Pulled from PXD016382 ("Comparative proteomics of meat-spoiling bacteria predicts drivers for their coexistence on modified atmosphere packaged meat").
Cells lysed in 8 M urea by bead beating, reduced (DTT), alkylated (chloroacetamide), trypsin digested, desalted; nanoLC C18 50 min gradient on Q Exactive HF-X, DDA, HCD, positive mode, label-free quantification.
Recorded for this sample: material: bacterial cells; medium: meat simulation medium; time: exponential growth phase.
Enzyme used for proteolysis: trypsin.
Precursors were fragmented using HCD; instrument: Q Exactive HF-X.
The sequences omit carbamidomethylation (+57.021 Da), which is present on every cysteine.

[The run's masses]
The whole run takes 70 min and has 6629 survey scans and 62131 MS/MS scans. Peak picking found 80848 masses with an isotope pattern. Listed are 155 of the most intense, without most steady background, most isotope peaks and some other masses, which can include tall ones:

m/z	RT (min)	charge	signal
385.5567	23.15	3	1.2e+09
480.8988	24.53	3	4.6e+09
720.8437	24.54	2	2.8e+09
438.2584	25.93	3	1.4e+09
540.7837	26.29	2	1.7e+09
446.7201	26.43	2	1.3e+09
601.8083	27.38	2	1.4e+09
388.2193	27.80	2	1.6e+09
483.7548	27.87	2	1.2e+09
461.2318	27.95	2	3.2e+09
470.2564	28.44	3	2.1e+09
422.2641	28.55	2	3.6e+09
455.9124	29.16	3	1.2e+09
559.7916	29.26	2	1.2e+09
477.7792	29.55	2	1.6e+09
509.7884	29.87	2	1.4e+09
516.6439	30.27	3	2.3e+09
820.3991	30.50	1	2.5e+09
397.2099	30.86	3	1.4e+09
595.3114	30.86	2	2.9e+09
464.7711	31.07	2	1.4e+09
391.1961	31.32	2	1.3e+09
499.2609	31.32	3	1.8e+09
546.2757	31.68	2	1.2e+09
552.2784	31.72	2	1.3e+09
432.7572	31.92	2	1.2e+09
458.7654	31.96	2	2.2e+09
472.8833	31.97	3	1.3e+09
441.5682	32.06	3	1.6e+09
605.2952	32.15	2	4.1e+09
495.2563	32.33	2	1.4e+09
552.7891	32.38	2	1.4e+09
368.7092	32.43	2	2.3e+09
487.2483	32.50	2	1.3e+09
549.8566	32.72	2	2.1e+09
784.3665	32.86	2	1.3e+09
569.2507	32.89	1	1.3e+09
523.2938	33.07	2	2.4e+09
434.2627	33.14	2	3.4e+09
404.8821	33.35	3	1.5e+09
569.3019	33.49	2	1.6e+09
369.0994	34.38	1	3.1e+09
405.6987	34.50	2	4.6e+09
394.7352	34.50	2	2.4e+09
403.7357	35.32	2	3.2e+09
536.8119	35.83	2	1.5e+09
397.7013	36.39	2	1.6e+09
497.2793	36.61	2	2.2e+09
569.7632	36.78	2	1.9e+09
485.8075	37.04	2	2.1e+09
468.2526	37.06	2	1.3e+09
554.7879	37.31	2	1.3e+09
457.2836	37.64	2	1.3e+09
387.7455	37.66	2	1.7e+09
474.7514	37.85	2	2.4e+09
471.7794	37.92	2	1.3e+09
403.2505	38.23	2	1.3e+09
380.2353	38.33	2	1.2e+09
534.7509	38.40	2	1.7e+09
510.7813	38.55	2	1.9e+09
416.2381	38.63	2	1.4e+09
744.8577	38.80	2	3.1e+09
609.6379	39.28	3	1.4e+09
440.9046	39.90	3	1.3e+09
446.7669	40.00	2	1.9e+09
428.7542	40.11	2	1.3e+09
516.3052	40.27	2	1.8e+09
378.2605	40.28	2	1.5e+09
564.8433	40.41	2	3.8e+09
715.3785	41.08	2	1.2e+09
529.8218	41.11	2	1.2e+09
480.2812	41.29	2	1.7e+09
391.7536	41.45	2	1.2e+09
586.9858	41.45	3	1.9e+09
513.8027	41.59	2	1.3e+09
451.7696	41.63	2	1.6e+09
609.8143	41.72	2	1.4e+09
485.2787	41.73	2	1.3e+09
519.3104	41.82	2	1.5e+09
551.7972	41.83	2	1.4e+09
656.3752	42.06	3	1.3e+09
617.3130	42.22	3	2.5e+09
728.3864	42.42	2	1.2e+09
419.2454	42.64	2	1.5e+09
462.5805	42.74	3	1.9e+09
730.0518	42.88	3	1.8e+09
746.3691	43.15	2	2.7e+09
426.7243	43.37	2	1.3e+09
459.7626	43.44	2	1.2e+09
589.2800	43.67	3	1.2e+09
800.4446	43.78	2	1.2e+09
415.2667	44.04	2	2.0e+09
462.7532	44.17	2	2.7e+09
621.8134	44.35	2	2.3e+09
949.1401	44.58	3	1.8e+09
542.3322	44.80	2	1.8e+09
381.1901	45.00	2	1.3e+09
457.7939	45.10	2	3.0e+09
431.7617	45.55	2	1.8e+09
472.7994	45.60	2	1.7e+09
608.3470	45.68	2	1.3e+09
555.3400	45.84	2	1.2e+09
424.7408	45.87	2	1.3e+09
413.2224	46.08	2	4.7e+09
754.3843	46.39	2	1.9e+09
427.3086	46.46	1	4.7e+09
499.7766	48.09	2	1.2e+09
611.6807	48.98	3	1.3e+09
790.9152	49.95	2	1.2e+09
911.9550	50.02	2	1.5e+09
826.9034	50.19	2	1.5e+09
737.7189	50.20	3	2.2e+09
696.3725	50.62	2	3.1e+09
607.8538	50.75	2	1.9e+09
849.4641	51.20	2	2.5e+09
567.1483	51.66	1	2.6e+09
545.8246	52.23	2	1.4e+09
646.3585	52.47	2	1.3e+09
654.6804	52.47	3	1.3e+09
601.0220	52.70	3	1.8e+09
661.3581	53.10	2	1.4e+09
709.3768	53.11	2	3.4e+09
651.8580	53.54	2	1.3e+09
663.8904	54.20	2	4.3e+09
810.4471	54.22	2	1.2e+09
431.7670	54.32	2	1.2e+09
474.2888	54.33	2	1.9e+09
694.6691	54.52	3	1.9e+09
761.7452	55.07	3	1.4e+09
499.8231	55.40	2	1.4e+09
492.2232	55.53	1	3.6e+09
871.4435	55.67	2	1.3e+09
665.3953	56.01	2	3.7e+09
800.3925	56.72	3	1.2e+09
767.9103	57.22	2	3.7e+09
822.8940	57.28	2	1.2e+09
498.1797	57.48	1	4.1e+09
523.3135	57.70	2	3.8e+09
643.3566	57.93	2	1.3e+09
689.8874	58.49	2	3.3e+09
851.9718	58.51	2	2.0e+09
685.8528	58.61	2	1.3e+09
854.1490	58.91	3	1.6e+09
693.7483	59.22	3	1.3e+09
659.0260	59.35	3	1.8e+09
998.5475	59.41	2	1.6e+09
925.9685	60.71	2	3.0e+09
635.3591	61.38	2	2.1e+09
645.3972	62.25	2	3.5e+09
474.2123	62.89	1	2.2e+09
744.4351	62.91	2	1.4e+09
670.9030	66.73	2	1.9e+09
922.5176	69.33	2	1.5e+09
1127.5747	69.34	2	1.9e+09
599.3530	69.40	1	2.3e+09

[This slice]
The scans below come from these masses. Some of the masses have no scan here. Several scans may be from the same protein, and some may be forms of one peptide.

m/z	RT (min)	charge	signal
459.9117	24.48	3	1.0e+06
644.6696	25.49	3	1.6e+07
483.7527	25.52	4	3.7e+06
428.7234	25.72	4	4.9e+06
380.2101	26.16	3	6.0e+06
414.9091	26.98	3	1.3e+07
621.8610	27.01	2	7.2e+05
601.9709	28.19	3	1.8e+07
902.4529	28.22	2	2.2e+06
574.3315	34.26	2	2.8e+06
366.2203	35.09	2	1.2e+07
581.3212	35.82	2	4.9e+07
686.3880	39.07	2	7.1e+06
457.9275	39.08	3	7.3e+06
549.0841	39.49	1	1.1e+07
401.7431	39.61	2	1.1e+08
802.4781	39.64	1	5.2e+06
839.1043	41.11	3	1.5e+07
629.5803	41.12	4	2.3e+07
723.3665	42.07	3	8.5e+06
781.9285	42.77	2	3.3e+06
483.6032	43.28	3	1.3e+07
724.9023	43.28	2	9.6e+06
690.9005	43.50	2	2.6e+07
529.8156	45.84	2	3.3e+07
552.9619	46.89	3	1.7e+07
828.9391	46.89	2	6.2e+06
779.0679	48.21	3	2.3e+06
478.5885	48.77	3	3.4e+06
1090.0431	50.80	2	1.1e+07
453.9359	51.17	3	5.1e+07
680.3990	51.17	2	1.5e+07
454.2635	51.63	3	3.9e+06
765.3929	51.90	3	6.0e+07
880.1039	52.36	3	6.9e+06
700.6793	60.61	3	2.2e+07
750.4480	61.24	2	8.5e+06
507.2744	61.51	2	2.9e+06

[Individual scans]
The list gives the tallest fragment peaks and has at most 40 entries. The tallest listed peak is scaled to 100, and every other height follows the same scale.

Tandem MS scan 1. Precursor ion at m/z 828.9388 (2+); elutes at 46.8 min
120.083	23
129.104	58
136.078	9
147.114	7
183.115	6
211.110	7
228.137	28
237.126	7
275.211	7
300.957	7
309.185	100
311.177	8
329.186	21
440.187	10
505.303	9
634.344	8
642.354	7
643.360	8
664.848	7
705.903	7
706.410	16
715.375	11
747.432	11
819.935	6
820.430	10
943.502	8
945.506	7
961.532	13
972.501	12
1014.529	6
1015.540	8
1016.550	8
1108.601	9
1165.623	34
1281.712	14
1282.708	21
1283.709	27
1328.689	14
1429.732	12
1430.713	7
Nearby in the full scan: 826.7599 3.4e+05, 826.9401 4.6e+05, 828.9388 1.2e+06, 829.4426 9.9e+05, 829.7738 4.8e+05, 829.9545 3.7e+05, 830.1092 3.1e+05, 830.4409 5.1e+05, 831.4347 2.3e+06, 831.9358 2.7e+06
Best match: LNTYGFDVIETEKK
Match probability: 0.99
Protein: Uncharacterized protein (RAK27_03275, A0AAW9JSW1)
Peak assignments:
* 129.10 = y(1)-H2O
* 1165.62 = y(10)
* 228.14 = b(2)
* 120.08 = F immonium
* 329.19 = b(3)
* 1328.69 = y(11)
* 961.53 = y(8)
* 1429.73 = y(12)
* 747.43 = y(6)
* 715.38 = y(12)++
* 820.43 = precursor-NH3++
* 136.08 = Y immonium
* 505.30 = y(4)
* 1108.60 = y(9)
* 634.34 = y(5)
* 311.18 = b(3)-H2O
* 275.21 = y(2)
* 211.11 = b(2)-NH3
* 147.11 = y(1)
* 664.85 = y(11)++
* 819.94 = precursor-H2O++

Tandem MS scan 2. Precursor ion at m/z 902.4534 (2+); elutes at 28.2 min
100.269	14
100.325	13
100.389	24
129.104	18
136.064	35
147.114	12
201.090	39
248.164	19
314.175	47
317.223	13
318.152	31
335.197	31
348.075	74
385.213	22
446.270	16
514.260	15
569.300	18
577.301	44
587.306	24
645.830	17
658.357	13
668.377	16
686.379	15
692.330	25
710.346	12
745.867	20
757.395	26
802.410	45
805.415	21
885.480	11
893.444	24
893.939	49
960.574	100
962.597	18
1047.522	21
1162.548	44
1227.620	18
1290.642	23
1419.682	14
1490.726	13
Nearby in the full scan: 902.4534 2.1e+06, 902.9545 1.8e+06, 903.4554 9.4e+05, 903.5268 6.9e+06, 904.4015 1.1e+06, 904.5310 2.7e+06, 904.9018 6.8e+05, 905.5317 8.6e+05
Best match: AELAEKDNQLDNQSTK
Match probability: 0.99
Protein: Uncharacterized protein (RAK27_03275, A0AAW9JSW1)
Peak assignments:
* 893.94 = precursor-NH3++
* 314.18 = b(3)
* 802.41 = y(14)++
* 1162.55 = y(10)
* 577.30 = y(5)
* 201.09 = b(2)
* 335.20 = y(3)
* 692.33 = y(6)
* 893.44 = precursor-H2O++
* 1290.64 = y(11)
* 385.21 = b(4)
* 1047.52 = y(9)
* 805.42 = y(7)
* 745.87 = y(13)++
* 248.16 = y(2)
* 129.10 = y(1)-H2O
* 645.83 = y(11)++
* 514.26 = b(5)
* 1419.68 = y(12)
* 1490.73 = y(13)
* 710.35 = y(12)++
* 147.11 = y(1)

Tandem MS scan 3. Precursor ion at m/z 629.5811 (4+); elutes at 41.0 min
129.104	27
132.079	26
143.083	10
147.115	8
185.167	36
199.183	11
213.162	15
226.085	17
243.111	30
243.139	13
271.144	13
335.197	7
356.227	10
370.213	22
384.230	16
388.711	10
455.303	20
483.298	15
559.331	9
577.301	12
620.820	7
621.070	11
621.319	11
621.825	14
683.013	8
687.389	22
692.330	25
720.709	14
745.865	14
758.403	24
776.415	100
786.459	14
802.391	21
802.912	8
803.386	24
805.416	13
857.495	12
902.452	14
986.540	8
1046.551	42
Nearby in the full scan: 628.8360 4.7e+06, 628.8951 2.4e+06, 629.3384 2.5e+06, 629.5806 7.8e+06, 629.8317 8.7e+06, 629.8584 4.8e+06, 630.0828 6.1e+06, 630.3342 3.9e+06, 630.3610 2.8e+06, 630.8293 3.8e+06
Compared with scan 2, this peptide measures about 711.40 Da heavier. Shared peaks include that scan's y(1), y(3), y(5), y(6), y(7) and y(13)++.
Best match: NQLLDKAELAEKDNQLDNQSTK
Match probability: 0.99
Protein: Uncharacterized protein (RAK27_03275, A0AAW9JSW1)
Peak assignments:
* 243.11 = b(2)
* 129.10 = y(1)-H2O
* 692.33 = y(6)
* 758.40 = y(20)+++
* 226.09 = b(2)-NH3
* 720.71 = y(19)+++
* 745.87 = y(13)++
* 902.45 = y(16)++
* 805.42 = y(7)
* 577.30 = y(5)
* 683.01 = y(18)+++
* 147.12 = y(1)
* 335.20 = y(3)

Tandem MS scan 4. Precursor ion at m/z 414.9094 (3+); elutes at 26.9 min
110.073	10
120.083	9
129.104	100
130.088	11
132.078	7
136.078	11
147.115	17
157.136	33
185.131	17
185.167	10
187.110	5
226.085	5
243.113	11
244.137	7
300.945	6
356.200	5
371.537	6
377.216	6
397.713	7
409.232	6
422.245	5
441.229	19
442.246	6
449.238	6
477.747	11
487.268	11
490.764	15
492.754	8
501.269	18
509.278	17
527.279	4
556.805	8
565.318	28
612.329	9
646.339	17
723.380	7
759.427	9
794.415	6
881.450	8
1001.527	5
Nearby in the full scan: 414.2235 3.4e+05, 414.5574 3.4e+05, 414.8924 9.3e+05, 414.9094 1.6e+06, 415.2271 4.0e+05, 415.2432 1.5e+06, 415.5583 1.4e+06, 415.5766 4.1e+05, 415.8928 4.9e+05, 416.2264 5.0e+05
Best match: IKNQLHSAGFK
Match probability: 0.99
Protein: Fur family transcriptional regulator (RAK27_17420, A0AAW9KE82)
Peak assignments:
* 129.10 = y(1)-H2O
* 565.32 = y(10)++
* 501.27 = y(9)++
* 509.28 = y(5)
* 646.34 = y(6)
* 147.12 = y(1)
* 130.09 = y(1)-NH3
* 110.07 = H immonium
* 120.08 = F immonium
* 759.43 = y(7)
* 556.81 = y(10)-NH3++
* 492.75 = y(9)-NH3++
* 409.23 = precursor-NH3+++
* 377.22 = y(10)+++
* 356.20 = internal NQL
* 422.25 = y(4)
* 1001.53 = y(9)

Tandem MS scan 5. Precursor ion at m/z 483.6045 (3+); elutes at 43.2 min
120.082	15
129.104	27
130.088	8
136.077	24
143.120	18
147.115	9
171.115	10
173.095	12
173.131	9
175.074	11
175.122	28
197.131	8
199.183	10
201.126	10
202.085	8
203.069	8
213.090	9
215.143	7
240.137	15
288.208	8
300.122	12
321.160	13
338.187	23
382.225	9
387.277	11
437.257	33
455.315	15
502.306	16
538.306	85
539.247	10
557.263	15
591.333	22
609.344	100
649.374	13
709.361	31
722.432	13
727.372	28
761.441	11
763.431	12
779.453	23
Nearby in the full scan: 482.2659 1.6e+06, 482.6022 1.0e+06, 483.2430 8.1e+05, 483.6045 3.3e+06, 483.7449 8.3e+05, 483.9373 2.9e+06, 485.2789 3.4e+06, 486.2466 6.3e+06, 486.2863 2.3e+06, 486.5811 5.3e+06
Best match: EKSPDIGLATVYR
Match probability: 0.99
Protein: Fur family transcriptional regulator (RAK27_17420, A0AAW9KE82)
Peak assignments:
* 609.34 = y(5)
* 538.31 = y(4)
* 437.26 = y(3)
* 709.36 = b(7)-H2O
* 727.37 = b(7)
* 175.12 = y(1)
* 136.08 = Y immonium
* 779.45 = y(7)
* 338.19 = y(2)
* 591.33 = y(5)-H2O
* 143.12 = internal IG-CO
* 557.26 = b(5)
* 240.14 = b(2)-H2O
* 722.43 = y(6)
* 321.16 = y(2)-NH3
* 173.10 = b(3)++
* 300.12 = internal SPD
* 761.44 = y(7)-H2O
* 171.12 = internal IG
* 201.13 = internal TV
* 173.13 = internal TV-CO
* 213.09 = internal PD

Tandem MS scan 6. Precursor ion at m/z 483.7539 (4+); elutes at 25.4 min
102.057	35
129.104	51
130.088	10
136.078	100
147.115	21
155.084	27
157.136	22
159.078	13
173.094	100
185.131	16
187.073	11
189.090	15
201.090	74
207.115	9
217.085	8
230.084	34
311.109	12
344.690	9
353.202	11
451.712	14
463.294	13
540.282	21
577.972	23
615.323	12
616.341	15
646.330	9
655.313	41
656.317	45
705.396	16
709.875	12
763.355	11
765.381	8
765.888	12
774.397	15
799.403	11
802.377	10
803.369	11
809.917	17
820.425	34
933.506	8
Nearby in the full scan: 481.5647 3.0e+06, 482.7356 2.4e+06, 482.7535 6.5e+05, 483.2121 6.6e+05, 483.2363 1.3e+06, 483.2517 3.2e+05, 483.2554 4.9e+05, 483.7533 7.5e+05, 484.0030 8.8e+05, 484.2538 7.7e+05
Compared with scan 2, the neutral mass is about 128.09 Da heavier. The peaks in common include that scan's b(2) and y(1). Moved by the same mass, divided by the ion's charge: scan 2's y(3) to 463.29 (y(4) here), y(5) to 705.40 (y(6) here), y(6) to 820.43 (y(7) here), y(7) to 933.51 (y(8) here), y(11)++ to 709.88 (y(12)++ here).
Best match: AELAEKDNQLDNQSTKK
Match probability: 0.99
Protein: Uncharacterized protein (RAK27_03275, A0AAW9JSW1)
Peak assignments:
* 173.09 = a(2)
* 201.09 = b(2)
* 129.10 = y(1)-H2O
* 102.06 = E immonium
* 820.43 = y(7)
* 577.97 = y(15)+++
* 157.14 = internal LA-CO
* 147.12 = y(1)
* 540.28 = y(14)+++
* 809.92 = y(14)++
* 185.13 = internal LA
* 705.40 = y(6)
* 774.40 = y(13)++
* 189.09 = internal ST
* 463.29 = y(4)
* 709.88 = y(12)++
* 765.89 = y(13)-NH3++
* 353.20 = y(6)++
* 130.09 = y(1)-NH3
* 344.69 = y(6)-NH3++
* 933.51 = y(8)

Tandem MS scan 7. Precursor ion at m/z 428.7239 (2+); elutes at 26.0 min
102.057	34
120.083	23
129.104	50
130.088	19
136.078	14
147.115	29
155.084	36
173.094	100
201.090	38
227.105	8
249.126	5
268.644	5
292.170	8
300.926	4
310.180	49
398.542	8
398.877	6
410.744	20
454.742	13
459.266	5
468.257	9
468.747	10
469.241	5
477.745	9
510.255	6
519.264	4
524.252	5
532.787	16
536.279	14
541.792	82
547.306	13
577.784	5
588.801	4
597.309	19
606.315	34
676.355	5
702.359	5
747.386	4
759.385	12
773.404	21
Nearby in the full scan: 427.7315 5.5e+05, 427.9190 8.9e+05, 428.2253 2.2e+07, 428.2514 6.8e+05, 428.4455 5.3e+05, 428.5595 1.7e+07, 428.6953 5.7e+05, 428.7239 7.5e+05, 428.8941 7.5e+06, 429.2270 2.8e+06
Best match: no reliable match

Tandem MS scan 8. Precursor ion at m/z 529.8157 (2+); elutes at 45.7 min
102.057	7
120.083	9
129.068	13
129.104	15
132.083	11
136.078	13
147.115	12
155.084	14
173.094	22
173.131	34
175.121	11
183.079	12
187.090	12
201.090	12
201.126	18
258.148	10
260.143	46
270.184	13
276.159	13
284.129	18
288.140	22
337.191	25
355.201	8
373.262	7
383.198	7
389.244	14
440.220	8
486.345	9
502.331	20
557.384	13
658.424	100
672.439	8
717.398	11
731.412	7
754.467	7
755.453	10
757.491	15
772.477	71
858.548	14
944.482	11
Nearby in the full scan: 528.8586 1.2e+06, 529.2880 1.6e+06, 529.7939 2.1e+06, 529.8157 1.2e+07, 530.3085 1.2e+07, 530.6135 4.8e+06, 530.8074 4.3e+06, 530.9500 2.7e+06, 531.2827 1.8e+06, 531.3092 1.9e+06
Best match: EATVGVLLEK
Match probability: 0.99
Protein: Fur family transcriptional regulator (RAK27_17420, A0AAW9KE82)
Peak assignments:
* 658.42 = y(6)
* 173.09 = a(2)
* 502.33 = y(4)
* 284.13 = b(3)-H2O
* 129.10 = y(1)-H2O
* 757.49 = y(7)
* 389.24 = y(3)
* 858.55 = y(8)
* 270.18 = internal GVL
* 276.16 = y(2)
* 147.12 = y(1)
* 183.08 = b(2)-H2O
* 201.09 = b(2)
* 258.15 = y(2)-H2O
* 440.22 = b(5)-H2O
* 102.06 = a(1)
* 383.20 = b(4)-H2O

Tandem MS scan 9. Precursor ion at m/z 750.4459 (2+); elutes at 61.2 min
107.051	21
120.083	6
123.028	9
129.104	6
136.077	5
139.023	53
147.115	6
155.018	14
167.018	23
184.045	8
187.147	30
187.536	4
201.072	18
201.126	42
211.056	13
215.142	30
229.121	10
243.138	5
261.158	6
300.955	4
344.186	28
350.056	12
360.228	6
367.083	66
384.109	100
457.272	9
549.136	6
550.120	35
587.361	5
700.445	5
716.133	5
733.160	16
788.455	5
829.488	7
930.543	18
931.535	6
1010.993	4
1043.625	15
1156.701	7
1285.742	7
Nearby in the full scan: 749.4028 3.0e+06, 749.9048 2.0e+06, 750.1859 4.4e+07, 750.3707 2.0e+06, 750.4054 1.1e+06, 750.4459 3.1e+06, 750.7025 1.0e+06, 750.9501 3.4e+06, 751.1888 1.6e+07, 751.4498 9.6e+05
Best match: TLEILTELNIVNK
Match probability: 0.99
Protein: Fur family transcriptional regulator (RAK27_17420, A0AAW9KE82)
Peak assignments:
* 187.15 = a(2)
* 215.14 = b(2)
* 344.19 = b(3)
* 930.54 = y(8)
* 1043.63 = y(9)
* 457.27 = b(4)
* 1156.70 = y(10)
* 829.49 = y(7)
* 1285.74 = y(11)
* 129.10 = y(1)-H2O
* 261.16 = y(2)
* 147.12 = y(1)
* 360.23 = y(3)
* 700.45 = y(6)
* 587.36 = y(5)

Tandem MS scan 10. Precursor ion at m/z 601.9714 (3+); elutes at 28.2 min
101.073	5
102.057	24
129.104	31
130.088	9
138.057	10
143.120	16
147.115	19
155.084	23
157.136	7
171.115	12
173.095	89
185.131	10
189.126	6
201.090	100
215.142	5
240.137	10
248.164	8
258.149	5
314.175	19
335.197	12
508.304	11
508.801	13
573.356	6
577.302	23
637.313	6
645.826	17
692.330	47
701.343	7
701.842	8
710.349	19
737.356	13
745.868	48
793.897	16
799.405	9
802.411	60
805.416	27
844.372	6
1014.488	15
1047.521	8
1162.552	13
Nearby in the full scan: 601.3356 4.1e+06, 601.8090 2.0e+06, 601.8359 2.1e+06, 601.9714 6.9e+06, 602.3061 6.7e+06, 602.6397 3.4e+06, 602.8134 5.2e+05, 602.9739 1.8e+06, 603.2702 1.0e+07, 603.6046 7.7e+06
The same neutral mass as scan 2, in a different charge state and at about the same time. The peaks in common include scan 2's y(6), y(7), y(9), y(10), y(11)++, y(12)++, y(13)++ and y(14)++.
Best match: AELAEKDNQLDNQSTK
Match probability: 0.99
Protein: Uncharacterized protein (RAK27_03275, A0AAW9JSW1)
Peak assignments:
* 201.09 = b(2)
* 173.10 = a(2)
* 802.41 = y(14)++
* 745.87 = y(13)++
* 692.33 = y(6)
* 129.10 = y(1)-H2O
* 805.42 = y(7)
* 102.06 = E immonium
* 577.30 = y(5)
* 314.18 = b(3)
* 710.35 = y(12)++
* 147.12 = y(1)
* 645.83 = y(11)++
* 793.90 = y(14)-NH3++
* 1162.55 = y(10)
* 737.36 = y(13)-NH3++
* 335.20 = y(3)
* 185.13 = internal LA
* 240.14 = internal EK-H2O
* 130.09 = y(1)-NH3
* 248.16 = y(2)
* 701.84 = y(12)-NH3++
* 1047.52 = y(9)
* 701.34 = y(12)-H2O++
* 157.14 = internal LA-CO
* 637.31 = y(11)-NH3++
* 101.07 = Q immonium
* 258.15 = internal EK

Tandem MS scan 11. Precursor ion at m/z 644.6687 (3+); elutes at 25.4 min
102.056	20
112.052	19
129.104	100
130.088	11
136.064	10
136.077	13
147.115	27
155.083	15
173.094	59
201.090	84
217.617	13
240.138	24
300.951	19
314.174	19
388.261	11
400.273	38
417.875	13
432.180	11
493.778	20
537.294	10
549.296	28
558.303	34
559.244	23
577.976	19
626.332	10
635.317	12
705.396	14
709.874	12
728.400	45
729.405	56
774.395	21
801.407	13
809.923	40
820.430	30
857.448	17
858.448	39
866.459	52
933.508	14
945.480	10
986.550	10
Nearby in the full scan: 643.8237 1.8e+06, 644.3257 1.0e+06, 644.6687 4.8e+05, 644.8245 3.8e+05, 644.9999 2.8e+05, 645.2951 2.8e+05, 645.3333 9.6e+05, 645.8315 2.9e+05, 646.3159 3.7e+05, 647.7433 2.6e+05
The same neutral mass as scan 6, in a different charge state and at about the same time. The peaks in common include scan 6's y(1), y(6), y(7), y(8), y(12)++, y(13)++, y(14)++ and y(15)+++.
Best match: AELAEKDNQLDNQSTKK
Match probability: 0.99
Protein: Uncharacterized protein (RAK27_03275, A0AAW9JSW1)
Peak assignments:
* 129.10 = y(1)-H2O
* 201.09 = b(2)
* 173.09 = a(2)
* 866.46 = y(15)++
* 809.92 = y(14)++
* 820.43 = y(7)
* 147.12 = y(1)
* 774.40 = y(13)++
* 102.06 = E immonium
* 577.98 = y(15)+++
* 314.17 = b(3)
* 857.45 = y(15)-H2O++
* 933.51 = y(8)
* 705.40 = y(6)
* 801.41 = y(14)-NH3++
* 709.87 = y(12)++
* 130.09 = y(1)-NH3

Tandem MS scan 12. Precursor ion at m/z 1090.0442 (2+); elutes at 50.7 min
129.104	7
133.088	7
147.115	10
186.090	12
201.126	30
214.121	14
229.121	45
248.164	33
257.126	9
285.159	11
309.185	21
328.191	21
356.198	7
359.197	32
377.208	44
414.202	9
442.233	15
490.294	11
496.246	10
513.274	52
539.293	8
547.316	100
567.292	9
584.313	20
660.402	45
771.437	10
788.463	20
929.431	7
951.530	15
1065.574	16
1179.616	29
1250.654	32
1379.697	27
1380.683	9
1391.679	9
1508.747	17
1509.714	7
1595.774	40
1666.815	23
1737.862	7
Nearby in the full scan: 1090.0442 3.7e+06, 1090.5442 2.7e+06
Best match: DIVNAASEEANNYQIGIETK
Match probability: 0.99
Protein: Uncharacterized protein (RAK27_03275, A0AAW9JSW1)
Peak assignments:
* 547.32 = y(5)
* 513.27 = b(5)
* 229.12 = b(2)
* 660.40 = y(6)
* 377.21 = y(3)
* 1595.77 = y(14)
* 248.16 = y(2)
* 359.20 = y(3)-H2O
* 1250.65 = y(11)
* 201.13 = a(2)
* 1179.62 = y(10)
* 1379.70 = y(12)
* 1666.82 = y(15)
* 328.19 = b(3)
* 788.46 = y(7)
* 584.31 = b(6)
* 1508.75 = y(13)
* 1065.57 = y(9)
* 442.23 = b(4)
* 951.53 = y(8)
* 214.12 = internal VN
* 186.09 = internal NA
* 285.16 = internal VNA
* 490.29 = y(4)
* 771.44 = y(7)-NH3
* 496.25 = b(5)-NH3
* 147.12 = y(1)
* 257.13 = internal NAA
* 1737.86 = y(16)
* 929.43 = b(9)
* 129.10 = y(1)-H2O
* 356.20 = internal VNAA

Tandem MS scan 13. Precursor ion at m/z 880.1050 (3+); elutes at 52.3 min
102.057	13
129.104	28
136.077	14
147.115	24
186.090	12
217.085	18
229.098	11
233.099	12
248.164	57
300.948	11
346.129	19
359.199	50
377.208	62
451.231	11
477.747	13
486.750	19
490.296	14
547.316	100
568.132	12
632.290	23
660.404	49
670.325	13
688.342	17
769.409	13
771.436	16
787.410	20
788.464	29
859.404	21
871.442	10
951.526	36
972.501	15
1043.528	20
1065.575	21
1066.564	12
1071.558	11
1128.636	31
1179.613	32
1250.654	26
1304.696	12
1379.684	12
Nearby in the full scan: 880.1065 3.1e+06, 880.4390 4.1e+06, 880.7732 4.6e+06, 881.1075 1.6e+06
Against scan 12, this peptide measures about 459.22 Da heavier. Recurring here: that scan's y(5), y(6), y(7), y(8), y(9), y(10), y(11) and y(12). Shifted by that mass: scan 12's b(2) to 688.34 (b(6) here), b(3) to 787.41 (b(7) here), b(5) to 972.50 (b(9) here), b(6) to 1043.53 (b(10) here).
Best match: EMAKDIVNAASEEANNYQIGIETK
Match probability: 0.99
Protein: Uncharacterized protein (RAK27_03275, A0AAW9JSW1)
Peak assignments:
* 547.32 = y(5)
* 377.21 = y(3)
* 248.16 = y(2)
* 359.20 = y(3)-H2O
* 660.40 = y(6)
* 951.53 = y(8)
* 1179.61 = y(10)
* 788.46 = y(7)
* 129.10 = y(1)-H2O
* 1250.65 = y(11)
* 147.12 = y(1)
* 1065.58 = y(9)
* 787.41 = b(7)
* 1043.53 = b(10)
* 346.13 = internal SEE
* 486.75 = b(9)++
* 217.09 = internal SE
* 688.34 = b(6)
* 771.44 = y(7)-NH3
* 972.50 = b(9)
* 136.08 = Y immonium
* 490.30 = y(4)
* 670.33 = b(6)-H2O
* 477.75 = b(9)-H2O++
* 102.06 = a(1)
* 769.41 = b(7)-H2O
* 1379.68 = y(12)
* 233.10 = a(2)
* 186.09 = internal NA
* 451.23 = b(8)++
* 229.10 = internal NN

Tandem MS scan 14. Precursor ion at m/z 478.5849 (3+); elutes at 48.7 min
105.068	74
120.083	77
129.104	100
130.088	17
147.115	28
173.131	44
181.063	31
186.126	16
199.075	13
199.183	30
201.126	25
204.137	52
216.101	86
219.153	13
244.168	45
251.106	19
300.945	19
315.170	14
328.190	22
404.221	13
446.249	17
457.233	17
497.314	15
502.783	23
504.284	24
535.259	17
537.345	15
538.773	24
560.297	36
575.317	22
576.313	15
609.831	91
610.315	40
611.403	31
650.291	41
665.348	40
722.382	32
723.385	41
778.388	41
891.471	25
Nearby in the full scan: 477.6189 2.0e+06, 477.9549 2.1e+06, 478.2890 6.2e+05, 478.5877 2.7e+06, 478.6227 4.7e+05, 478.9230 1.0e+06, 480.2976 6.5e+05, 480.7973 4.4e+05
Best match: SQVDLLKDMAEGK
Match probability: 0.90
Protein: Uncharacterized protein (RAK27_03275, A0AAW9JSW1)
Peak assignments:
* 129.10 = y(1)-H2O
* 609.83 = y(11)++
* 216.10 = b(2)
* 204.14 = y(2)
* 778.39 = y(7)
* 650.29 = y(6)
* 665.35 = y(12)-NH3++
* 560.30 = y(10)++
* 147.12 = y(1)
* 891.47 = y(8)
* 502.78 = y(9)++
* 328.19 = internal VDL
* 535.26 = y(5)
* 130.09 = y(1)-NH3
* 186.13 = y(2)-H2O
* 315.17 = b(3)
* 404.22 = y(4)
* 199.08 = b(2)-NH3

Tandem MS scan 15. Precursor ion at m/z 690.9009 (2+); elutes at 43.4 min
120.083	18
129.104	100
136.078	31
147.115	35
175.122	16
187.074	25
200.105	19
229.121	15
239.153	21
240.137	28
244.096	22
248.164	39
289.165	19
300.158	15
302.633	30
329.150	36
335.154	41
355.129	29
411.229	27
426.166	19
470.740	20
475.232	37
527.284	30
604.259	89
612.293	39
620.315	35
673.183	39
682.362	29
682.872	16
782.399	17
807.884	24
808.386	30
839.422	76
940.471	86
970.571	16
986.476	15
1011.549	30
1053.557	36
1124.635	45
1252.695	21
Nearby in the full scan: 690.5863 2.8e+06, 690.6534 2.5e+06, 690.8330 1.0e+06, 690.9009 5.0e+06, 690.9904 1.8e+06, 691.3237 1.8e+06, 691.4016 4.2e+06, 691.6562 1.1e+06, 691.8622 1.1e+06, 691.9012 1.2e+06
Best match: KQLSDTIALYTK
Match probability: 0.99
Protein: Uncharacterized protein (RAK27_03275, A0AAW9JSW1)
Peak assignments:
* 129.10 = y(1)-H2O
* 1124.64 = y(10)
* 248.16 = y(2)
* 147.12 = y(1)
* 136.08 = Y immonium
* 1011.55 = y(9)
* 240.14 = b(2)-NH3
* 411.23 = y(3)
* 1252.70 = y(11)
* 239.15 = b(2)-H2O
* 970.57 = b(9)

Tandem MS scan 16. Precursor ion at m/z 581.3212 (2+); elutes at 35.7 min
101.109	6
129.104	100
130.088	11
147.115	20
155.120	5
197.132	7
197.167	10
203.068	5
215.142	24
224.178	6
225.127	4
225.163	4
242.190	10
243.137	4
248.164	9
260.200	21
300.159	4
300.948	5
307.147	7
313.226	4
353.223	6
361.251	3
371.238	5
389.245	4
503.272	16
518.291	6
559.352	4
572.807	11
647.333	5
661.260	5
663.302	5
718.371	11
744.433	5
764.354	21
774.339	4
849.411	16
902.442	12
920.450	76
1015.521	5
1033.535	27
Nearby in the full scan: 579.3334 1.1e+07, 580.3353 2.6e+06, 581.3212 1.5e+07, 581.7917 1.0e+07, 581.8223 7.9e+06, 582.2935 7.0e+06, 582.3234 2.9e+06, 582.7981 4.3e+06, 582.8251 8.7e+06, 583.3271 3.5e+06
Best match: KLAMAEEELK
Match probability: 0.99
Protein: Uncharacterized protein (RAK27_03275, A0AAW9JSW1)
Peak assignments:
* 129.10 = y(1)-H2O
* 920.45 = y(8)
* 1033.54 = y(9)
* 260.20 = y(2)
* 147.12 = y(1)
* 849.41 = y(7)
* 902.44 = b(8)
* 718.37 = y(6)
* 572.81 = precursor-NH3++
* 130.09 = y(1)-NH3
* 242.19 = b(2)
* 518.29 = y(4)
* 224.18 = b(2)-H2O
* 101.11 = a(1)
* 1015.52 = b(9)
* 371.24 = y(3)-H2O
* 647.33 = y(5)
* 225.16 = b(2)-NH3
* 389.25 = y(3)
* 313.23 = b(3)
Another precursor seems to contribute: EIGVTCPVCK, 2+, precursor 581.79. Ions: b(2) 243.14, b(3) 300.16, y(2) 307.15, y(4) 503.27, y(5) 663.30, y(6) 764.35

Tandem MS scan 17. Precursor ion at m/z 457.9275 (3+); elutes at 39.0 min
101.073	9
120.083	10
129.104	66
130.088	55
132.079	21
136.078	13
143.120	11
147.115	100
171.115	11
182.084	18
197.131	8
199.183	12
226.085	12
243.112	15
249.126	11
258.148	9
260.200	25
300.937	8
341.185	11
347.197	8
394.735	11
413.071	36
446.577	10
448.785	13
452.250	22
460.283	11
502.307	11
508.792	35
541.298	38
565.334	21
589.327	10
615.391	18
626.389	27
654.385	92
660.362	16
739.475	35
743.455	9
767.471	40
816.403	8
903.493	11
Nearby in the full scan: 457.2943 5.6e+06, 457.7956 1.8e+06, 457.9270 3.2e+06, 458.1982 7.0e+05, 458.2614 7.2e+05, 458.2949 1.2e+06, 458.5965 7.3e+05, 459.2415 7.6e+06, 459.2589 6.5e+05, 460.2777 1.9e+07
Best match: NQLLDKAELAEK
Match probability: 0.99
Protein: Uncharacterized protein (RAK27_03275, A0AAW9JSW1)
Peak assignments:
* 147.12 = y(1)
* 129.10 = y(1)-H2O
* 130.09 = y(1)-NH3
* 508.79 = y(9)++
* 452.25 = y(8)++
* 565.33 = y(10)++
* 660.36 = y(6)
* 243.11 = b(2)
* 226.09 = b(2)-NH3
* 460.28 = y(4)
* 903.49 = y(8)
* 394.74 = y(7)++
* 589.33 = y(5)
* 101.07 = Q immonium
* 258.15 = y(2)-H2O
* 347.20 = y(3)

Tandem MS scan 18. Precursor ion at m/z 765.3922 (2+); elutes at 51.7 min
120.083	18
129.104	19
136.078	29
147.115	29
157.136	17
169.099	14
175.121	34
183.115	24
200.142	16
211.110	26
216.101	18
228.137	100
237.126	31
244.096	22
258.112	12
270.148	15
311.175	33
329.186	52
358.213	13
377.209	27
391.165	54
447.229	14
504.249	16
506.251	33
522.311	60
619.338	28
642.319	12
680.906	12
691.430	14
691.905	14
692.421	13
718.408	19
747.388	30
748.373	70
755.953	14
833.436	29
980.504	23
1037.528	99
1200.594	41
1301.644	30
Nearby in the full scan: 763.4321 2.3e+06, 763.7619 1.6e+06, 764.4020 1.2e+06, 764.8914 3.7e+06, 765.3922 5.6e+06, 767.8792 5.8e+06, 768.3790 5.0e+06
Best match: LNTYGFDVIETEK with an M+1 precursor
Match probability: 0.99
Protein: Uncharacterized protein (RAK27_03275, A0AAW9JSW1)
Peak assignments:
* 228.14 = b(2)
* 1037.53 = y(9)
* 329.19 = b(3)
* 1200.59 = y(10)
* 506.25 = y(4)
* 311.18 = b(3)-H2O
* 1301.64 = y(11)
* 833.44 = y(7)
* 147.12 = y(1)
* 136.08 = Y immonium
* 619.34 = y(5)
* 377.21 = y(3)
* 211.11 = b(2)-NH3
* 980.50 = y(8)
* 129.10 = y(1)-H2O
* 718.41 = y(6)
* 120.08 = F immonium
* 216.10 = internal NT
* 200.14 = a(2)
* 642.32 = y(11)-H2O++

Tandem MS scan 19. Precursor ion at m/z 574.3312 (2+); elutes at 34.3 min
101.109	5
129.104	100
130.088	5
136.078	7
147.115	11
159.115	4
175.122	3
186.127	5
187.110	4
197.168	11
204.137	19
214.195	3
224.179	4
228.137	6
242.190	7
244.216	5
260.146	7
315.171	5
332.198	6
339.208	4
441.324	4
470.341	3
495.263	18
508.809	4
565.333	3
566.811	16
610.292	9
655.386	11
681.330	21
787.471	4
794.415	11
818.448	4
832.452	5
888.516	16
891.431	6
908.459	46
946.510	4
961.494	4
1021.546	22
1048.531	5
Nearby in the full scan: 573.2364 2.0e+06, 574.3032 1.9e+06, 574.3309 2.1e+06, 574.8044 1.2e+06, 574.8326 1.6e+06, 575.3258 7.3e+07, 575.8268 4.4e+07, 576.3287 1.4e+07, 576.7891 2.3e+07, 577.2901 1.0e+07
Best match: MKTTESPLLK
Match probability: 0.90
Protein: Fur family transcriptional regulator (RAK27_17420, A0AAW9KE82)
Peak assignments:
* 129.10 = y(1)-H2O
* 888.52 = y(8)
* 147.12 = y(1)
* 260.15 = b(2)
* 101.11 = K immonium
* 130.09 = y(1)-NH3
* 508.81 = y(9)++
* 787.47 = y(7)
* 470.34 = y(4)
Another precursor seems to contribute: KINLADYQGK, 2+, precursor 575.33. Ions: y(2) 204.14, b(2) 242.19, y(3) 332.20, y(4) 495.26, y(5) 610.29, b(6) 655.39, y(6) 681.33, y(7) 794.42, b(7) 818.45, y(8) 908.46, b(8) 946.51, y(9) 1021.55

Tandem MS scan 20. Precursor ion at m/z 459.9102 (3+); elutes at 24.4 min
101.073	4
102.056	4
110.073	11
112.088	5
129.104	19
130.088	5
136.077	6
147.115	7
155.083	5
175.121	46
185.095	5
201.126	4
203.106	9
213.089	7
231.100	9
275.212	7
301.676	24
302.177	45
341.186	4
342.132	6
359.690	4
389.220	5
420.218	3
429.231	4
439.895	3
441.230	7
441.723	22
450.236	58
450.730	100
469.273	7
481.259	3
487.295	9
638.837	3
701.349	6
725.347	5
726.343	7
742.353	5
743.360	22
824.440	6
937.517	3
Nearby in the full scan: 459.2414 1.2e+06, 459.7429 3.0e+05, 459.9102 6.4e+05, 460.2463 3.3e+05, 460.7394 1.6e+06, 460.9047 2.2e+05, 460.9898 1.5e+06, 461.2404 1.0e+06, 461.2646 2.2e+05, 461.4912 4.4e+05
Best match: unknown

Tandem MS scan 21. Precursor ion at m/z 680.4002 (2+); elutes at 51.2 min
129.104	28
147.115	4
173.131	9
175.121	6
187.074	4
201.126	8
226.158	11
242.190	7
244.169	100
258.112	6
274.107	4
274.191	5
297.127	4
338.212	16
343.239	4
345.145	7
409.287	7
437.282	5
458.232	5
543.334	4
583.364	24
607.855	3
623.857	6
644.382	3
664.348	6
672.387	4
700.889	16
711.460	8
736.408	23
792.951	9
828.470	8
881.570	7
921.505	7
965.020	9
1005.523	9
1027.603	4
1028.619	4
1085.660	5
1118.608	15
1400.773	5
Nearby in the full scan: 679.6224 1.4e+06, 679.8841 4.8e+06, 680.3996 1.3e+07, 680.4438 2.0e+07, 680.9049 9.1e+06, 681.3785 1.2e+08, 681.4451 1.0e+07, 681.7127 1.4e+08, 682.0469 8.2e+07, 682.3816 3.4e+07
Best match: LKLNNLFNEVR
Match probability: 0.99
Protein: Uncharacterized protein (RAK27_03275, A0AAW9JSW1)
Peak assignments:
* 583.36 = b(5)
* 1118.61 = y(9)
* 1005.52 = y(8)
* 242.19 = b(2)
* 623.86 = y(10)++
* 175.12 = y(1)
* 664.35 = y(5)
* 274.19 = y(2)

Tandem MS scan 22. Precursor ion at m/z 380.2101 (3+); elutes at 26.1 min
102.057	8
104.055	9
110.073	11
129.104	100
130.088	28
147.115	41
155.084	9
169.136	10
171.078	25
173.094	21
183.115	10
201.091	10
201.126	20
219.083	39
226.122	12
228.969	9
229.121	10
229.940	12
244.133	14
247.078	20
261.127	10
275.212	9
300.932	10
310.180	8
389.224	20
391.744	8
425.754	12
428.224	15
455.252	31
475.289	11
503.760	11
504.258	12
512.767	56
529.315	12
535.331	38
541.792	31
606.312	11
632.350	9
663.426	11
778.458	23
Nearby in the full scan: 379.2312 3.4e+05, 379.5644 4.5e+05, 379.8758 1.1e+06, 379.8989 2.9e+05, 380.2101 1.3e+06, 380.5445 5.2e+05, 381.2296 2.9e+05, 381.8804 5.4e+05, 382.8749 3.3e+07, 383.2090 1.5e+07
Best match: none found

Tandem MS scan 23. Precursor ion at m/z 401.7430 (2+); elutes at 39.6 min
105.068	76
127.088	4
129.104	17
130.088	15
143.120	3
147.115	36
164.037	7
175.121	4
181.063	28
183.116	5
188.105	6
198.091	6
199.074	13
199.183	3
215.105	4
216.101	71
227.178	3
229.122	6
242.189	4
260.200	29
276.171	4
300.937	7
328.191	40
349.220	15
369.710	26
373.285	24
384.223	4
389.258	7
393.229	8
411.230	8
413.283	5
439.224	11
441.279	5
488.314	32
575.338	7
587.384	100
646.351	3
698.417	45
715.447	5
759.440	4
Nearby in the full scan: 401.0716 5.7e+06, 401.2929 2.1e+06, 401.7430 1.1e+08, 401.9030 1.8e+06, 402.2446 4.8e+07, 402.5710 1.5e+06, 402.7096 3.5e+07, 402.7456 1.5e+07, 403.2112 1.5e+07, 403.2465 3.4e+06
Best match: SQVDLLK
Match probability: 0.99
Protein: Uncharacterized protein (RAK27_03275, A0AAW9JSW1)
Peak assignments:
* 587.38 = y(5)
* 216.10 = b(2)
* 698.42 = y(6)-NH3
* 328.19 = internal VDL
* 147.12 = y(1)
* 488.31 = y(4)
* 260.20 = y(2)
* 373.29 = y(3)
* 129.10 = y(1)-H2O
* 349.22 = y(6)-H2O++
* 130.09 = y(1)-NH3
* 199.07 = b(2)-NH3
* 393.23 = precursor-NH3++
* 229.12 = internal DL
* 188.11 = a(2)
* 198.09 = b(2)-H2O
* 441.28 = internal VDLL
* 715.45 = y(6)
* 215.11 = internal VD
* 242.19 = y(2)-H2O
* 199.18 = internal LL-CO
* 227.18 = internal LL

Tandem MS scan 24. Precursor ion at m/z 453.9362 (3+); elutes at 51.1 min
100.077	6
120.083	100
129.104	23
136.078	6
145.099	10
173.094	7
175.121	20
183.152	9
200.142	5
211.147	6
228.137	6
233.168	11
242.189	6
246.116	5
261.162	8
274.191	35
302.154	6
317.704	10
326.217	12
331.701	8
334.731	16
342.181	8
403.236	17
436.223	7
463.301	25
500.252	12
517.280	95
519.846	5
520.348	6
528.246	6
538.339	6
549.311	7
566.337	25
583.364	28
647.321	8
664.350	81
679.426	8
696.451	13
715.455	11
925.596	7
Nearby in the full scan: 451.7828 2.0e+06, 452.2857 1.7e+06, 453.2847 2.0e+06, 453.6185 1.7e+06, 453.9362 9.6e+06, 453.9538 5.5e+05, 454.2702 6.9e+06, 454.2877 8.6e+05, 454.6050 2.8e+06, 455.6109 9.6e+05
Same neutral mass as scan 21, at another charge and at about the same time. Shared peaks include that scan's b(2), b(5), y(1), y(2) and y(5).
Best match: LKLNNLFNEVR
Match probability: 0.99
Protein: Uncharacterized protein (RAK27_03275, A0AAW9JSW1)
Peak assignments:
* 120.08 = F immonium
* 517.28 = y(4)
* 664.35 = y(5)
* 274.19 = y(2)
* 583.36 = b(5)
* 566.34 = b(5)-NH3
* 175.12 = y(1)
* 403.24 = y(3)
* 696.45 = b(6)
* 500.25 = y(4)-NH3
* 233.17 = internal LF-CO
* 647.32 = y(5)-NH3
* 679.43 = b(6)-NH3
* 261.16 = internal LF
* 342.18 = internal LNN
* 242.19 = b(2)
* 228.14 = internal LN
* 200.14 = internal LN-CO

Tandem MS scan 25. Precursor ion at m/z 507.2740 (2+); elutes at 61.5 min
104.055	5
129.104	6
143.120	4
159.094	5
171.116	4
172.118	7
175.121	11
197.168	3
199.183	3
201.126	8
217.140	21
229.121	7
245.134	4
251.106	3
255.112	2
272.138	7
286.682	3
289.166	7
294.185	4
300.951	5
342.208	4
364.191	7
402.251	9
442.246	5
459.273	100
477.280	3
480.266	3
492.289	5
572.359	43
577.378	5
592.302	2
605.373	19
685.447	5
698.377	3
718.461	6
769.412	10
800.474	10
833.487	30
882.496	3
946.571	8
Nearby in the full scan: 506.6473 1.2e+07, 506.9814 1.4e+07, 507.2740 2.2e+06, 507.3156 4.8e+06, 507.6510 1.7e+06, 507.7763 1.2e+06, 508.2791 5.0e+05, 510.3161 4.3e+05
Best match: MLAFAWFK
Match probability: 0.90
Protein: Uncharacterized protein (RAK27_03275, A0AAW9JSW1)
Peak assignments:
* 217.14 = a(2)
* 769.41 = y(6)
* 129.10 = y(1)-H2O
* 104.06 = M immonium
* 159.09 = W immonium
* 294.19 = y(2)
* 245.13 = b(2)
* 698.38 = y(5)
* 882.50 = y(7)
* 480.27 = y(3)

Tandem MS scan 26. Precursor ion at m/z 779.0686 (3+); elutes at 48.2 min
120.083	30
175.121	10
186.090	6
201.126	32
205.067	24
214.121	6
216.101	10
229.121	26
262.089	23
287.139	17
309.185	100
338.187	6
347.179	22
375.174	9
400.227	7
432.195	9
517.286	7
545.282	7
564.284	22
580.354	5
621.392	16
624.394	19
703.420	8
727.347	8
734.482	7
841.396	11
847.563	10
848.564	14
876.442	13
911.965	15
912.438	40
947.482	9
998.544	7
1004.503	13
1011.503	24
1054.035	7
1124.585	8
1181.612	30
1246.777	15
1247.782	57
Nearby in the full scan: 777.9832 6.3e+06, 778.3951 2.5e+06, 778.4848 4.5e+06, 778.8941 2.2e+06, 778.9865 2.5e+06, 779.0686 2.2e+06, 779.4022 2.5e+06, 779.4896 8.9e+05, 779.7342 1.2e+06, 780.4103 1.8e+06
Best match: DIVNAASEEANNYQIGIETKR
Match probability: 0.90
Protein: Uncharacterized protein (RAK27_03275, A0AAW9JSW1)
Peak assignments:
* 201.13 = a(2)
* 229.12 = b(2)
* 911.97 = y(16)++
* 876.44 = y(15)++
* 1004.50 = y(18)++
* 175.12 = y(1)
* 947.48 = y(17)++
* 703.42 = y(6)
* 1054.04 = y(19)++
Another precursor seems to contribute: M(+15.99)GGIGLVANYPEYR, 2+, precursor 778.39. Ions: b(2) 205.07, b(3) 262.09, y(2) 338.19, b(4) 375.17, b(5) 432.20, b(6) 545.28, y(4) 564.28, y(5) 727.35, y(6) 841.40, y(7) 912.44, y(8) 1011.50, y(9) 1124.59, y(10) 1181.61

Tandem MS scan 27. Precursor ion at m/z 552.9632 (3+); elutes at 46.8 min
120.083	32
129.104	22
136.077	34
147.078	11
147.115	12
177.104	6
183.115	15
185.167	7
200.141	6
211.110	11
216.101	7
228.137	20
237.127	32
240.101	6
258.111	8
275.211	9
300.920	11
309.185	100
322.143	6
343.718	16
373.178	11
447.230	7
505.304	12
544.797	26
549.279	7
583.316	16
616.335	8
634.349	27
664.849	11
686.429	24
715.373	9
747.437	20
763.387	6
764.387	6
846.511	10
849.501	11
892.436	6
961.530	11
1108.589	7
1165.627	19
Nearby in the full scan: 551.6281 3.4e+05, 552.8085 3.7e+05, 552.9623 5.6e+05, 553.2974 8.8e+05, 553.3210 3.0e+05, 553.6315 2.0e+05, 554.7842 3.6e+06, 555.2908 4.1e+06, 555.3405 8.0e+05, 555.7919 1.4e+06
Same neutral mass as scan 1, in a different charge state and at about the same time. The peaks in common include that scan's y(2), y(4), y(5), y(6), y(8), y(10), y(11)++ and y(12)++.
Best match: LNTYGFDVIETEKK
Match probability: 0.99
Protein: Uncharacterized protein (RAK27_03275, A0AAW9JSW1)
Peak assignments:
* 136.08 = Y immonium
* 120.08 = F immonium
* 634.35 = y(5)
* 129.10 = y(1)-H2O
* 747.44 = y(6)
* 228.14 = b(2)
* 1165.63 = y(10)
* 583.32 = y(10)++
* 505.30 = y(4)
* 147.12 = y(1)
* 961.53 = y(8)
* 211.11 = b(2)-NH3
* 664.85 = y(11)++
* 846.51 = y(7)
* 275.21 = y(2)
* 715.37 = y(12)++
* 616.34 = y(5)-H2O
* 216.10 = internal NT
* 549.28 = b(5)
* 892.44 = b(8)-H2O
* 763.39 = y(13)-H2O++
* 322.14 = internal TYG
* 200.14 = a(2)

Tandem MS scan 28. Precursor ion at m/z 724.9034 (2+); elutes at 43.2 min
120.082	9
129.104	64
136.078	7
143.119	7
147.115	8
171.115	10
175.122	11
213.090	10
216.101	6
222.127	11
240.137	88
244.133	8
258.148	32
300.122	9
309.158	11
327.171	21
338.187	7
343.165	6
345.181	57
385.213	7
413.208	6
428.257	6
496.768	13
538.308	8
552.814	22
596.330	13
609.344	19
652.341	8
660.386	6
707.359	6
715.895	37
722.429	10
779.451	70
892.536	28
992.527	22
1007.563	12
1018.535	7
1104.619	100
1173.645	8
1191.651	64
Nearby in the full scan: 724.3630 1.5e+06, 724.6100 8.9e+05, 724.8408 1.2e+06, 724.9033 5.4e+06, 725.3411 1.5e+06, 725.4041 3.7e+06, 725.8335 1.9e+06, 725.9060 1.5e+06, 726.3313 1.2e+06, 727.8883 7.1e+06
Same neutral mass as scan 5, in a different charge state and at about the same time. Recurring here: scan 5's y(1), y(2), y(4), y(5), y(6) and y(7).
Best match: EKSPDIGLATVYR
Match probability: 0.99
Protein: Fur family transcriptional regulator (RAK27_17420, A0AAW9KE82)
Peak assignments:
* 1104.62 = y(10)
* 240.14 = b(2)-H2O
* 779.45 = y(7)
* 1191.65 = y(11)
* 345.18 = b(3)
* 715.90 = precursor-H2O++
* 258.15 = b(2)
* 892.54 = y(8)
* 552.81 = y(10)++
* 327.17 = b(3)-H2O
* 609.34 = y(5)
* 596.33 = y(11)++
* 1007.56 = y(9)
* 175.12 = y(1)
* 722.43 = y(6)
* 213.09 = internal PD
* 171.12 = internal IG
* 300.12 = internal SPD
* 652.34 = b(6)-H2O
* 538.31 = y(4)
* 1173.65 = y(11)-H2O
* 143.12 = internal IG-CO
* 136.08 = Y immonium
* 338.19 = y(2)
* 413.21 = internal SPDI

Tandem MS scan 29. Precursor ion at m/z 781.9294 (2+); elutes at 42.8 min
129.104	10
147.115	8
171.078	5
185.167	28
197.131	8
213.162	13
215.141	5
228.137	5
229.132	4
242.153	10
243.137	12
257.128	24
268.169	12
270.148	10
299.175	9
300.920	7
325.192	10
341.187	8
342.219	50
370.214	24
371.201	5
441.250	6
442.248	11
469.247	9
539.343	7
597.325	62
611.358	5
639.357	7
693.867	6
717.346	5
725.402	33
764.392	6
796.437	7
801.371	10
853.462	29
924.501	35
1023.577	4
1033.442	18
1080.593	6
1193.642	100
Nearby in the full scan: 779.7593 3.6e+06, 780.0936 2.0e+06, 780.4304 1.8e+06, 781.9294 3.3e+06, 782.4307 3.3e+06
Best match: none found

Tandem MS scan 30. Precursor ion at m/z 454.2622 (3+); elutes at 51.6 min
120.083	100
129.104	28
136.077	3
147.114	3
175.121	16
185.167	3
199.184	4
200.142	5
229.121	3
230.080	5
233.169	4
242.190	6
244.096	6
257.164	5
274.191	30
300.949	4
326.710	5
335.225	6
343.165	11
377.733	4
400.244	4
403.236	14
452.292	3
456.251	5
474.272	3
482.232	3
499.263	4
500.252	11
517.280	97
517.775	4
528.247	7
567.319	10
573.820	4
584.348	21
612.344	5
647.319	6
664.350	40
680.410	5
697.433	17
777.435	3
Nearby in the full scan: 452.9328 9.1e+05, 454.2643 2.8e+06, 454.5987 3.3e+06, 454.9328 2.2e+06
Compared with scan 24, the neutral mass is about 0.98 Da heavier. The peaks in common include that scan's b(2), y(1), y(2), y(3), y(4) and y(5). Moved by the same mass: that scan's b(5) to 584.35, b(6) to 697.43.
Best match: LKLN(+0.98)NLFNEVR
Match probability: 0.65
Lower-ranked matches: LKLNN(+0.98)LFNEVR, probability 0.30
Same sequence; the site is what is uncertain.
Protein: Uncharacterized protein (RAK27_03275, A0AAW9JSW1)
Peak assignments for the first candidate:
* 120.08 = F immonium
* 517.28 = y(4)
* 664.35 = y(5)
* 274.19 = y(2)
* 584.35 = b(5)
* 697.43 = b(6)
* 175.12 = y(1)
* 403.24 = y(3)
* 500.25 = y(4)-NH3
* 343.17 = internal LN(+0.98)N
* 567.32 = b(5)-NH3
* 242.19 = b(2)
* 647.32 = y(5)-NH3
* 244.10 = internal NE
* 456.25 = internal LN(+0.98)NL
* 680.41 = b(6)-NH3
* 257.16 = y(2)-NH3
* 230.08 = internal N(+0.98)N
* 452.29 = b(4)-H2O
* 777.44 = y(6)
* 229.12 = internal LN(+0.98)

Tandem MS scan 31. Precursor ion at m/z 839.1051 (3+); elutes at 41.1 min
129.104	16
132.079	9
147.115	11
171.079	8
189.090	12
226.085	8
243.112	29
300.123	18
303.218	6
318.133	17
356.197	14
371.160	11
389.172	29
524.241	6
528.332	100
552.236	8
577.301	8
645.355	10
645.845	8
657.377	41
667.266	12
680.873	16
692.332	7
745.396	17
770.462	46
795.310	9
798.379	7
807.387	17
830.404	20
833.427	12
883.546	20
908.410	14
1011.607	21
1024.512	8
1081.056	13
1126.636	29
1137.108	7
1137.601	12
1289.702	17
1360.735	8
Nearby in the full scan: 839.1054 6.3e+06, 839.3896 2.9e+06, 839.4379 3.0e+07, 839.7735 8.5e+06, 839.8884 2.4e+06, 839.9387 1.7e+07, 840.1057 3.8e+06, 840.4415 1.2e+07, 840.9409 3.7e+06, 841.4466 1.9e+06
The same neutral mass as scan 3, at another charge and at about the same time. Recurring here: scan 3's b(2), y(1), y(5) and y(6).
Best match: NQLLDKAELAEKDNQLDNQSTK
Match probability: 0.60
Protein: Uncharacterized protein (RAK27_03275, A0AAW9JSW1), if the peptide is right
Peak assignments:
* 243.11 = b(2)
* 129.10 = y(1)-H2O
* 356.20 = b(3)
* 833.43 = precursor-NH3+++
* 1137.60 = y(20)++ isotope
* 147.12 = y(1)
* 577.30 = y(5)
* 226.09 = b(2)-NH3
* 692.33 = y(6)
* 1137.11 = y(20)++

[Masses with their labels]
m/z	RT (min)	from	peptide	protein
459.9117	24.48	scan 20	unassigned	-
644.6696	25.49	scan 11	AELAEKDNQLDNQSTKK	Uncharacterized protein (A0AAW9JSW1)
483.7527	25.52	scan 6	AELAEKDNQLDNQSTKK	Uncharacterized protein (A0AAW9JSW1)
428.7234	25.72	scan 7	unassigned	-
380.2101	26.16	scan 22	unassigned	-
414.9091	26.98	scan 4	IKNQLHSAGFK	Fur family transcriptional regulator (A0AAW9KE82)
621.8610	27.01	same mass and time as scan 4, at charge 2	IKNQLHSAGFK	Fur family transcriptional regulator (A0AAW9KE82)
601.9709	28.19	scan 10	AELAEKDNQLDNQSTK	Uncharacterized protein (A0AAW9JSW1)
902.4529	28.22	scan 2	AELAEKDNQLDNQSTK	Uncharacterized protein (A0AAW9JSW1)
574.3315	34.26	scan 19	MKTTESPLLK	Fur family transcriptional regulator (A0AAW9KE82)
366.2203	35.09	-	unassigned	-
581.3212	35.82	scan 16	KLAMAEEELK	Uncharacterized protein (A0AAW9JSW1)
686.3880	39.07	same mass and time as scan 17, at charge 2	NQLLDKAELAEK	Uncharacterized protein (A0AAW9JSW1)
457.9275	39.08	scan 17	NQLLDKAELAEK	Uncharacterized protein (A0AAW9JSW1)
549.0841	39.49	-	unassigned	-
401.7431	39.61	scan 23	SQVDLLK	Uncharacterized protein (A0AAW9JSW1)
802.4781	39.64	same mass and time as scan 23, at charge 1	SQVDLLK	Uncharacterized protein (A0AAW9JSW1)
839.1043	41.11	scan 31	NQLLDKAELAEKDNQLDNQSTK (uncertain)	Uncharacterized protein (A0AAW9JSW1), if the peptide is right
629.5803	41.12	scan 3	NQLLDKAELAEKDNQLDNQSTK	Uncharacterized protein (A0AAW9JSW1)
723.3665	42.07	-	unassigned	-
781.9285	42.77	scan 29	unassigned	-
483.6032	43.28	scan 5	EKSPDIGLATVYR	Fur family transcriptional regulator (A0AAW9KE82)
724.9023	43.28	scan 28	EKSPDIGLATVYR	Fur family transcriptional regulator (A0AAW9KE82)
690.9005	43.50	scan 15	KQLSDTIALYTK	Uncharacterized protein (A0AAW9JSW1)
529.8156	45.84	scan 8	EATVGVLLEK	Fur family transcriptional regulator (A0AAW9KE82)
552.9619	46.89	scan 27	LNTYGFDVIETEKK	Uncharacterized protein (A0AAW9JSW1)
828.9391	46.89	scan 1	LNTYGFDVIETEKK	Uncharacterized protein (A0AAW9JSW1)
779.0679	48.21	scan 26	DIVNAASEEANNYQIGIETKR	Uncharacterized protein (A0AAW9JSW1)
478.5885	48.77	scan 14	SQVDLLKDMAEGK	Uncharacterized protein (A0AAW9JSW1)
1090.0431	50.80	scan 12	DIVNAASEEANNYQIGIETK	Uncharacterized protein (A0AAW9JSW1)
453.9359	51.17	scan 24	LKLNNLFNEVR	Uncharacterized protein (A0AAW9JSW1)
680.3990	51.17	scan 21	LKLNNLFNEVR	Uncharacterized protein (A0AAW9JSW1)
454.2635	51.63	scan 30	LKLN(+0.98)NLFNEVR (site uncertain)	Uncharacterized protein (A0AAW9JSW1)
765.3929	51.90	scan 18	LNTYGFDVIETEK with an M+1 precursor	Uncharacterized protein (A0AAW9JSW1)
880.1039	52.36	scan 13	EMAKDIVNAASEEANNYQIGIETK	Uncharacterized protein (A0AAW9JSW1)
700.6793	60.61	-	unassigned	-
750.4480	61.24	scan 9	TLEILTELNIVNK	Fur family transcriptional regulator (A0AAW9KE82)
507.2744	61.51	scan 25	MLAFAWFK	Uncharacterized protein (A0AAW9JSW1)

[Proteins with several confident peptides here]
- Scans 1, 2, 3, 6, 10, 11, 12, 13, 14, 15, 16, 17, 18, 21, 23, 24, 25, 26, 27 and 30: 15 peptides of Uncharacterized protein (RAK27_03275, A0AAW9JSW1). These scans cover residues 1-8, 85-94, 101-134, 149-162, 196-220 and 239-262 of its 265 residues. Scan 31 may belong here too.
- Scans 4, 5, 8, 9, 19 and 28: 5 peptides of Fur family transcriptional regulator (RAK27_17420, A0AAW9KE82). These scans cover residues 1-21, 27-36 and 52-77 of its 155 residues.